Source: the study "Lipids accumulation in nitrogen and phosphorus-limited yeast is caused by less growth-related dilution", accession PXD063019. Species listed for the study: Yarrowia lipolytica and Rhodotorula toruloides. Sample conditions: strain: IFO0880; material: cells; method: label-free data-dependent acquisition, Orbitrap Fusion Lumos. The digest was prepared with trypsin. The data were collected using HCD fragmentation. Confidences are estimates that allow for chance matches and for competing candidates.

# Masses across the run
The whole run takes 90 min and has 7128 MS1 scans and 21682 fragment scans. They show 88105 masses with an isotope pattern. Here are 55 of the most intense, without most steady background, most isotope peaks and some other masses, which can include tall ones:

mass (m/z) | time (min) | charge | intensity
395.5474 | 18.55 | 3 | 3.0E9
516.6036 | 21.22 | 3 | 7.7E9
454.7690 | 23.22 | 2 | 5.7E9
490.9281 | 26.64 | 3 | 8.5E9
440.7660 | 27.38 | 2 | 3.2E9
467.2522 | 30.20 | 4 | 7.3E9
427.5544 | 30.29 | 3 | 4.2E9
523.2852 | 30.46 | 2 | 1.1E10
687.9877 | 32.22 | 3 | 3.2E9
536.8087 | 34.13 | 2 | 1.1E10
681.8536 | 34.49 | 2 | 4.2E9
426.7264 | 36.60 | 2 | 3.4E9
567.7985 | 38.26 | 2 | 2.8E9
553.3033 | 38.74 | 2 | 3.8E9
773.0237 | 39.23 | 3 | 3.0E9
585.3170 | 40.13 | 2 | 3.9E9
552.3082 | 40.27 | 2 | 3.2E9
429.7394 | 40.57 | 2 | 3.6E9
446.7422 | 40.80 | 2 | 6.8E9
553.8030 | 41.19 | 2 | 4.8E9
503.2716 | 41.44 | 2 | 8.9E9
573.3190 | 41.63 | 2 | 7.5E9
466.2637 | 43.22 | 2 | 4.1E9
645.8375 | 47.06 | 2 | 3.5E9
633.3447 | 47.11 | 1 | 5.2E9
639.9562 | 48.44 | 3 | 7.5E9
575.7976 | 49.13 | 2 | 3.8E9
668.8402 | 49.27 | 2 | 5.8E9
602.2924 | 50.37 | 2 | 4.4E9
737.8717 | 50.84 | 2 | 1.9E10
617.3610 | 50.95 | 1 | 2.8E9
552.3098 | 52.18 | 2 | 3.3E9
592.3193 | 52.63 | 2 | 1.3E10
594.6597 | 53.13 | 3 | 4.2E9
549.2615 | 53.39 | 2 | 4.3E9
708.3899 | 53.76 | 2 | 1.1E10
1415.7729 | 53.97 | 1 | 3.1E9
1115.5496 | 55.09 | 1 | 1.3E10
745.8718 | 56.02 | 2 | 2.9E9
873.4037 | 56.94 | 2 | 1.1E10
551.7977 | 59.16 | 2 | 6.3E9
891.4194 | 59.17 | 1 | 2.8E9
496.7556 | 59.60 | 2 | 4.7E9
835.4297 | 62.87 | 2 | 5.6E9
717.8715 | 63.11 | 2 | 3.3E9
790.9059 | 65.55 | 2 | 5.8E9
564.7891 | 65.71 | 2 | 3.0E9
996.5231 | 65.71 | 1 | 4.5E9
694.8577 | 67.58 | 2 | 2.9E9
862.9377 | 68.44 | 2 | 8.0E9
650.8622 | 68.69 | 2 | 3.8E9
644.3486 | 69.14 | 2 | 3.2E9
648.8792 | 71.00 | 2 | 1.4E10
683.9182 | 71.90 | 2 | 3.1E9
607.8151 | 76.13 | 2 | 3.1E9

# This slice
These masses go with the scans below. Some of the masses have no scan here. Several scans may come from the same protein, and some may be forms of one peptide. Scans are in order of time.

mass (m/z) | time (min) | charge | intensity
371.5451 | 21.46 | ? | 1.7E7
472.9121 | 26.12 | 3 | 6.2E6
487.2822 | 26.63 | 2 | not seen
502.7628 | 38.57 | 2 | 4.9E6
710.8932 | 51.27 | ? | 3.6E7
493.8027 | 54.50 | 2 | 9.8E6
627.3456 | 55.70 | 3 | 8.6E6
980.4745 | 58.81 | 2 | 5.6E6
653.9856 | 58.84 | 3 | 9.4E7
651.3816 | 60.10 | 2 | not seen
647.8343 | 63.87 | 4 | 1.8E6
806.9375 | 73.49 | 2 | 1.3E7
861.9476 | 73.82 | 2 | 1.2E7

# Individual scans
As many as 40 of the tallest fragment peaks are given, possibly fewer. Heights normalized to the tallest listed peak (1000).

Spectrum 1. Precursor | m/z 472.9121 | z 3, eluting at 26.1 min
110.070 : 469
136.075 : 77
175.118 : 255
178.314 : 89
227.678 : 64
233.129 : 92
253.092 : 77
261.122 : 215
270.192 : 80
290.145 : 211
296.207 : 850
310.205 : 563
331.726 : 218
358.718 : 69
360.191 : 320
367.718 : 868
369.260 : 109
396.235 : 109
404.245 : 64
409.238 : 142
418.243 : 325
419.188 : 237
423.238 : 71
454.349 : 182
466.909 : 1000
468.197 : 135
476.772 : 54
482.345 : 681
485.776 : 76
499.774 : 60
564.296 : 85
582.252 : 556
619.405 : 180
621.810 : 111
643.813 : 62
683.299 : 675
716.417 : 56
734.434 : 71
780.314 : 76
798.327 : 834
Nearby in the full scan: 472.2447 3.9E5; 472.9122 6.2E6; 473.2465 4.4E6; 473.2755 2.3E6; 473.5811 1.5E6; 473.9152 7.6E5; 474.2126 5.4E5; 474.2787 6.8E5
Match: LRVIHDTYEDR (confident, 99%)
Fragment annotation:
  110.07 immonium H
  136.08 immonium Y
  175.12 y1+
  253.09 int(HD)
  270.19 b2+
  290.15 y2+
  310.21 b5++
  358.72 b6-H2O++
  367.72 b6++
  369.26 b3+
  409.24 b7-H2O++
  418.24 b7++
  419.19 y3+
  454.35 a4+
  466.91 precursor-H2O+++
  468.20 y7++
  482.35 b4+
  499.77 b8++
  564.30 b9++
  582.25 y4+
  619.41 b5+
  621.81 b10++
  643.81 y10-NH3++
  683.30 y5+
  716.42 b6-H2O+
  734.43 b6+
  780.31 y6-H2O+
  798.33 y6+

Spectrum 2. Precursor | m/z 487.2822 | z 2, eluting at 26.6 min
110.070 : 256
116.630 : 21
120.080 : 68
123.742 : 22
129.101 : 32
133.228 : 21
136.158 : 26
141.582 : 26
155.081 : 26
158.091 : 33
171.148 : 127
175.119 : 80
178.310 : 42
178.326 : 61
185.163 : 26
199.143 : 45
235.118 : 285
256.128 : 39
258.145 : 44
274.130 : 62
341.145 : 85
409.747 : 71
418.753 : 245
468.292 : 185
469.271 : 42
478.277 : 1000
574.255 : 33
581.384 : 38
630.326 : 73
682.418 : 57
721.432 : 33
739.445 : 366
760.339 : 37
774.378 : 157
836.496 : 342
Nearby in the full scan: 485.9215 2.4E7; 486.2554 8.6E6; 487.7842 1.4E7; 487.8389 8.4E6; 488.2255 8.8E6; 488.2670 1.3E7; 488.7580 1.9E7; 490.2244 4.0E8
Match: HPGTLPPVR (confident, 99%)
Fragment annotation:
  110.07 immonium H
  155.08 int(PG)
  158.09 y1-NH3+
  175.12 y1+
  235.12 b2+
  256.13 int(PGT)
  274.13 b3-H2O+
  409.75 y8-H2O++
  418.75 y8++
  468.29 y4+
  478.28 precursor-H2O++
  682.42 y6+
  721.43 y7-H2O+
  739.45 y7+
  836.50 y8+

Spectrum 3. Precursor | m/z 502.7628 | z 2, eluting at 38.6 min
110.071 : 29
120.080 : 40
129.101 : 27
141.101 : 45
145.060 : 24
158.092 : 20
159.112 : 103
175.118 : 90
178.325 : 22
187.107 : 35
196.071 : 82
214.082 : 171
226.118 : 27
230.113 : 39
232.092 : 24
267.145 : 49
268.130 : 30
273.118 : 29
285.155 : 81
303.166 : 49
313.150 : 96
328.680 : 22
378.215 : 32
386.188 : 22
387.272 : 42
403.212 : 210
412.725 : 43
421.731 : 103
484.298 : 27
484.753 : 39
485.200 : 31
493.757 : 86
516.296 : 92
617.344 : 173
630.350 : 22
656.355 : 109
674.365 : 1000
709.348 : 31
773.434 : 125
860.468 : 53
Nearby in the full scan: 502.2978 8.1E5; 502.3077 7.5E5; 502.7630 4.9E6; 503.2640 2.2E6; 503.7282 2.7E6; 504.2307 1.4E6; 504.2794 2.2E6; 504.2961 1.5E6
Match: GSSVGTLPMR (confident, 99%)
Fragment annotation:
  145.06 b2+
  158.09 y1-NH3+
  159.11 int(SV-CO)
  175.12 y1+
  187.11 int(SV)
  214.08 b3-H2O+
  232.09 b3+
  313.15 b4-H2O+
  328.68 y6-H2O++
  378.22 y7-H2O++
  386.19 y3-NH3+
  403.21 y3+
  421.73 y8-H2O++
  493.76 precursor-H2O++
  516.30 y4+
  617.34 y5+
  656.36 y6-H2O+
  674.37 y6+
  773.43 y7+
  860.47 y8+

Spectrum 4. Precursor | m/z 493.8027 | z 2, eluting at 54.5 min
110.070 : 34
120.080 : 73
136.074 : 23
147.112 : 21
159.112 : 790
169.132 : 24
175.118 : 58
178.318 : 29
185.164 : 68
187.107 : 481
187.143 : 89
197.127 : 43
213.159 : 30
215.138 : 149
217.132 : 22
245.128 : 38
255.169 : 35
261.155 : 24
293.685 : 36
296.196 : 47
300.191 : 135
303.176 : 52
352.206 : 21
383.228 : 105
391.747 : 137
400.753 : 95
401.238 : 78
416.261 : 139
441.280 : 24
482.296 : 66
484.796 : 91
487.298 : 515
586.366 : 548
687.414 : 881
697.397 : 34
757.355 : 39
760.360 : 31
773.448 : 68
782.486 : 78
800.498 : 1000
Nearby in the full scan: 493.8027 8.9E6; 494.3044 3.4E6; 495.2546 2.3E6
Match: SVLTVALQR (confident, 99%)
Fragment annotation:
  159.11 a2+
  175.12 y1+
  185.16 int(VL-CO)
  187.11 b2+
  187.14 int(LT-CO)
  197.13 int(LT-H2O)
  213.16 int(VL)
  215.14 int(LT)
  293.69 y5++
  300.19 b3+
  303.18 y2+
  383.23 b4-H2O+
  391.75 y7-H2O++
  400.75 y7++
  401.24 b4+
  416.26 y3+
  441.28 y8-H2O++
  482.30 b5-H2O+
  484.80 precursor-H2O++
  487.30 y4+
  586.37 y5+
  687.41 y6+
  782.49 y7-H2O+
  800.50 y7+

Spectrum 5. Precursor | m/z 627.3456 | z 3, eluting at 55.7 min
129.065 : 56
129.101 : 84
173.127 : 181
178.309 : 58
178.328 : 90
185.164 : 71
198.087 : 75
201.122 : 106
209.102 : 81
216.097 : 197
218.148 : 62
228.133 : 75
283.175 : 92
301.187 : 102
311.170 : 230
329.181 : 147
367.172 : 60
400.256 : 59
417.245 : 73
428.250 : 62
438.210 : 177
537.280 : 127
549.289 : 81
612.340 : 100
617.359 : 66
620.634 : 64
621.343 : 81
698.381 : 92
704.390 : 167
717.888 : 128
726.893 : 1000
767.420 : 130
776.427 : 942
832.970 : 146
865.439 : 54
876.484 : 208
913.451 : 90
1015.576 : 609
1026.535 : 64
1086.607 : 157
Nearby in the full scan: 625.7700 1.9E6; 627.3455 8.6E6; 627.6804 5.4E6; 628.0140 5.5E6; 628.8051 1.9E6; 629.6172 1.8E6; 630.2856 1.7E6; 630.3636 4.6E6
Match: GASLVGTAHAPTLSSIAQAK (confident, 99%)
Fragment annotation:
  129.07 b2+
  129.10 y1-H2O+
  198.09 b3-H2O+
  201.12 y2-NH3+
  209.10 int(AH)
  216.10 b3+
  218.15 y2+
  301.19 a4+
  311.17 b4-H2O+
  329.18 b4+
  367.17 int(GTAH)
  400.26 a5+
  417.25 y4+
  428.25 b5+
  612.34 y12++
  617.36 y6+
  621.34 precursor-H2O+++
  698.38 y14++
  704.39 y7+
  717.89 y15-H2O++
  726.89 y15++
  767.42 y16-H2O++
  776.43 y16++
  832.97 y17++
  876.48 y18++
  1015.58 y10+
  1086.61 y11+

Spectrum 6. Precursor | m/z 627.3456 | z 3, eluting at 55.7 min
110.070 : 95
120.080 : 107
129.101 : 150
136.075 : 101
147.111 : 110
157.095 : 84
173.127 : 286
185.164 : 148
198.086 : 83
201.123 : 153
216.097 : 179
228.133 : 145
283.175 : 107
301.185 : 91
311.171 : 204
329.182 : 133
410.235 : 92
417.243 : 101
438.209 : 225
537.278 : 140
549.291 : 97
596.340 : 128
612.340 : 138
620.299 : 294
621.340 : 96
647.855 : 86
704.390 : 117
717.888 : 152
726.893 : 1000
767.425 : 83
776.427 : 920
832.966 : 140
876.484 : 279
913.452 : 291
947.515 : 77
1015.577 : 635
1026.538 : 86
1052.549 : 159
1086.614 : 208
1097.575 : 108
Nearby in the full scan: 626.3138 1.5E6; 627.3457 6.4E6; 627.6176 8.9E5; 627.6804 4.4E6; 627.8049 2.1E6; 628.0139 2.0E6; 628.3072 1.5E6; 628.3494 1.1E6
Same precursor as scan 5 and at about the same time. Recurring here: scan 5's y7+, y10+, y11+, y12++, y15++, y16++, y17++ and y18++.
Match: GASLVGTAHAPTLSSIAQAK (confident, 99%)
Fragment annotation:
  110.07 immonium H
  129.10 y1-H2O+
  147.11 y1+
  157.10 int(VG)
  198.09 b3-H2O+
  201.12 y2-NH3+
  216.10 b3+
  301.19 a4+
  311.17 b4-H2O+
  329.18 b4+
  410.24 b5-H2O+
  417.24 y4+
  612.34 y12++
  621.34 precursor-H2O+++
  647.86 y13++
  704.39 y7+
  717.89 y15-H2O++
  726.89 y15++
  767.43 y16-H2O++
  776.43 y16++
  832.97 y17++
  876.48 y18++
  1015.58 y10+
  1086.61 y11+

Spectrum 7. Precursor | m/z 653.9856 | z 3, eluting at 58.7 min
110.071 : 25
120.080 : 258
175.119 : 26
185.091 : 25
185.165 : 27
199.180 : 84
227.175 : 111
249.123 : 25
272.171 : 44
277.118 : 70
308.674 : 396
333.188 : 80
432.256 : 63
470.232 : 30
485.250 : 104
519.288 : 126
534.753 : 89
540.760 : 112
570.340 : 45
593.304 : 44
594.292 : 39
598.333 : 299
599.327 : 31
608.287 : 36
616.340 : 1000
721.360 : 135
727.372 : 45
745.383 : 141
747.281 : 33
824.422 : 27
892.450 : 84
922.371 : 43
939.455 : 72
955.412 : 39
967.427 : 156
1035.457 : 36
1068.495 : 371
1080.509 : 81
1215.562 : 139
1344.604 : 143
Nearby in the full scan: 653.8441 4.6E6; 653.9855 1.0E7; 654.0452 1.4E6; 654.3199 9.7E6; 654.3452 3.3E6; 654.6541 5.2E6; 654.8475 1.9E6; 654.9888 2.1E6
Match: LAYHIPEDEFEPSVASR (confident, 99%)
Fragment annotation:
  110.07 immonium H
  120.08 immonium F
  175.12 y1+
  185.09 int(PS)
  249.12 int(EF-CO)
  277.12 int(EF)
  308.67 y6++
  333.19 y3+
  432.26 y4+
  470.23 b8++
  485.25 b4+
  519.29 y5+
  534.75 b9++
  570.34 a5+
  598.33 b5+
  608.29 b10++
  616.34 y6+
  727.37 y7-H2O+
  745.38 y7+
  747.28 int(PEDEFE)
  824.42 b7+
  892.45 y8+
  939.46 b8+
  1068.50 b9+
  1215.56 b10+
  1344.60 b11+

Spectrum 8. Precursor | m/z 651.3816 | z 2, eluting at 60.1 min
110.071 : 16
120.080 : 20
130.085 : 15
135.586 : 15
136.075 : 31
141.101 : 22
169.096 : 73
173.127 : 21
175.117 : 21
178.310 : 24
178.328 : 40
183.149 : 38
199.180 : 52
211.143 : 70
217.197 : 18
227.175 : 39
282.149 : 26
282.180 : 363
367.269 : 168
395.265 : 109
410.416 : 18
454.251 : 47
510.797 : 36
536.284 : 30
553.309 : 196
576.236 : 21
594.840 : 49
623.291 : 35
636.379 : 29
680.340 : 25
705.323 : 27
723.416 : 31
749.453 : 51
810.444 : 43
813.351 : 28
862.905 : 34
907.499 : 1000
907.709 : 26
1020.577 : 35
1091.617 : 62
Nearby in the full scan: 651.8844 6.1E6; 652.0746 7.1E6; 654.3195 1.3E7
Match: LPALPSAVPPSPR (confident, 99%)
Fragment annotation:
  141.10 int(PA-CO)
  169.10 int(PA)
  175.12 y1+
  183.15 a2+
  211.14 b2+
  282.18 b3+
  367.27 a4+
  395.27 b4+
  454.25 y9++
  510.80 y10++
  536.28 y5-NH3+
  553.31 y5+
  594.84 y12++
  723.42 y7+
  749.45 b8+
  810.44 y8+
  907.50 y9+
  1020.58 y10+
  1091.62 y11+

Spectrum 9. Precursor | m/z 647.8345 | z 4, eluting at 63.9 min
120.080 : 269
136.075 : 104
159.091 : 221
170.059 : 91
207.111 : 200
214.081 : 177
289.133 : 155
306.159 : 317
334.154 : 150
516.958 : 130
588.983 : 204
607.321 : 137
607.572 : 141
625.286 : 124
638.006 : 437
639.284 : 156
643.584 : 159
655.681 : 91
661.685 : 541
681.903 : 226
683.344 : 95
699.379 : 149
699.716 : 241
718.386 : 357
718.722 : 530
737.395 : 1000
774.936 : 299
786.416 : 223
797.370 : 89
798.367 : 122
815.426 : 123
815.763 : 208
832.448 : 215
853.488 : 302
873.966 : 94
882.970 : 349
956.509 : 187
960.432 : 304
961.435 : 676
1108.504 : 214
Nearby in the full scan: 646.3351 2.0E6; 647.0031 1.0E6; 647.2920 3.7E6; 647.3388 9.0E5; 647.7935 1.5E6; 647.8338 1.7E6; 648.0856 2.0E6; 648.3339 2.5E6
Match: GSSFGGLAFTDGEGSPVEIRPRPVR (fairly confident, 90%)
Fragment annotation:
  120.08 immonium F
  214.08 b3-H2O+
  516.96 y14+++
  588.98 y16+++
  638.01 y17+++
  643.58 precursor-NH3++++
  661.69 y18+++
  681.90 y12++
  699.38 y19+++
  699.72 y19+++ isotope
  718.39 y20+++
  718.72 y20+++ isotope
  737.40 y21+++
  774.94 y14++
  786.42 y22+++
  815.43 y23+++
  815.76 y23+++ isotope
  832.45 y15++
  873.97 y16-H2O++
  882.97 y16++
  956.51 y17++

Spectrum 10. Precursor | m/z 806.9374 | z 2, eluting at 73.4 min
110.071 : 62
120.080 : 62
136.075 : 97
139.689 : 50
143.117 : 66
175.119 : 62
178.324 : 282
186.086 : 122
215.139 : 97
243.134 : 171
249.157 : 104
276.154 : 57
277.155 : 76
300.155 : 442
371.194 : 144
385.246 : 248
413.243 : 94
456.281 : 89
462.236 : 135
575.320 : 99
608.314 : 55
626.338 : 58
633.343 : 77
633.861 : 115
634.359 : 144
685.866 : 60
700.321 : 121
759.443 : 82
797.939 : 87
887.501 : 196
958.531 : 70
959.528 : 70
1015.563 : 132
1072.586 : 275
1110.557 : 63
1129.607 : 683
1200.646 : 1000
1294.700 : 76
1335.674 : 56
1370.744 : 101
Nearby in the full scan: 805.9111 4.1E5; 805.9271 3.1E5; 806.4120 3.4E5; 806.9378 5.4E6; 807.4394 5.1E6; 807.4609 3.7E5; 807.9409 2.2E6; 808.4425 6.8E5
Match: LEGIAGGGAGAALLWEK (confident, 99%)
Fragment annotation:
  186.09 int(AGG)
  215.14 a2+
  243.13 b2+
  276.15 y2+
  300.16 b3+
  371.19 int(EGIA)
  385.25 a4+
  413.24 b4+
  462.24 y3+
  575.32 y4+
  685.87 y15++
  759.44 y6+
  797.94 precursor-H2O++
  887.50 y8+
  958.53 y9+
  959.53 y9+ isotope
  1015.56 y10+
  1072.59 y11+
  1129.61 y12+
  1200.65 y13+
  1370.74 y15+

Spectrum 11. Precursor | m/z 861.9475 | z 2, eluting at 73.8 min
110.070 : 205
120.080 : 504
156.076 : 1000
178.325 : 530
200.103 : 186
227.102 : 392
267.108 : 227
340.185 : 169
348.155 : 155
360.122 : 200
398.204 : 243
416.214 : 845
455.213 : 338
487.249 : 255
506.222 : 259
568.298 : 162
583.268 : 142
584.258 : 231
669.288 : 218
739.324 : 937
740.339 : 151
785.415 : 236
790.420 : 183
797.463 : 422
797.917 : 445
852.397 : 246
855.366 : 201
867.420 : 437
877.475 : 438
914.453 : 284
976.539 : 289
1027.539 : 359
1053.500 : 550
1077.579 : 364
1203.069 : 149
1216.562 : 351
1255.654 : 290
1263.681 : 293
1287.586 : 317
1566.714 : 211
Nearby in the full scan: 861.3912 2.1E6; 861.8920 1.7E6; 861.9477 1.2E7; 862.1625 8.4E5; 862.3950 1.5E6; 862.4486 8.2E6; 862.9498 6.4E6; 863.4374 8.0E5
Match: GAPEIDILEGQIAPN(+0.98)GK (fairly confident, 90%)
Fragment annotation:
  340.19 int(PEI)
  398.20 y4-H2O+
  416.21 y4+
  455.21 int(PEID)
  487.25 y5+
  568.30 int(PEIDI)
  583.27 b6+
  785.42 y8+
  797.92 y15++
  914.45 y9+
  1027.54 y10+
  1255.65 y12+

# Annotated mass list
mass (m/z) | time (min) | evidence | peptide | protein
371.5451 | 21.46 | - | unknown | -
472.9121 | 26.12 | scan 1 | LRVIHDTYEDR | MIT domain-containing protein (A0A0K3CCV5)
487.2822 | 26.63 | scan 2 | HPGTLPPVR | Nucleoporin Nup120/160-domain containing protein (A0A0K3CJT4)
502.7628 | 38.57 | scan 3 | GSSVGTLPMR | MIT domain-containing protein (A0A0K3CCV5)
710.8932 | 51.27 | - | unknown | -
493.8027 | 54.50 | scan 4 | SVLTVALQR | MIT domain-containing protein (A0A0K3CCV5)
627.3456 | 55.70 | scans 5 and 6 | GASLVGTAHAPTLSSIAQAK | MIT domain-containing protein (A0A0K3CCV5)
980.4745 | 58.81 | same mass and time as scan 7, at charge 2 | LAYHIPEDEFEPSVASR | Nucleoporin Nup120/160-domain containing protein (A0A0K3CJT4)
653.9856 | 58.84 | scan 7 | LAYHIPEDEFEPSVASR | Nucleoporin Nup120/160-domain containing protein (A0A0K3CJT4)
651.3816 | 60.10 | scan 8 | LPALPSAVPPSPR | MIT domain-containing protein (A0A0K3CCV5)
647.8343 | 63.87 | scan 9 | GSSFGGLAFTDGEGSPVEIRPRPVR | MIT domain-containing protein (A0A0K3CCV5)
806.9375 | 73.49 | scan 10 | LEGIAGGGAGAALLWEK | BY PROTMAP: gi|647396404|emb|CDR38565.1| RHTO0S03e10880g1_1 [Rhodosporidium toruloides] (A0A0K3CQW5)
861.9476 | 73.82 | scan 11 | GAPEIDILEGQIAPN(+0.98)GK | BY PROTMAP: gi|647396404|emb|CDR38565.1| RHTO0S03e10880g1_1 [Rhodosporidium toruloides] (A0A0K3CQW5)

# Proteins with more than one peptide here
- Scans 1, 3, 4, 5, 6, 8 and 9: 6 peptides of MIT domain-containing protein (FGENESH: predicted gene_4.7, A0A0K3CCV5). These scans cover residues 52-64, 229-237, 317-327, 663-672 and 674-718 of its 1239 residues.
- Scans 2 and 7: 2 peptides of Nucleoporin Nup120/160-domain containing protein (FGENESH: predicted gene_9.395, A0A0K3CJT4). These scans cover residues 178-186 and 1315-1331 of its 1580 residues.
- Scans 10 and 11: 2 peptides of BY PROTMAP: gi|647396404|emb|CDR38565.1| RHTO0S03e10880g1_1 [Rhodosporidium toruloides] (FGENESH: predicted gene_17.97, A0A0K3CQW5). These scans cover residues 159-175 and 468-484 of its 673 residues.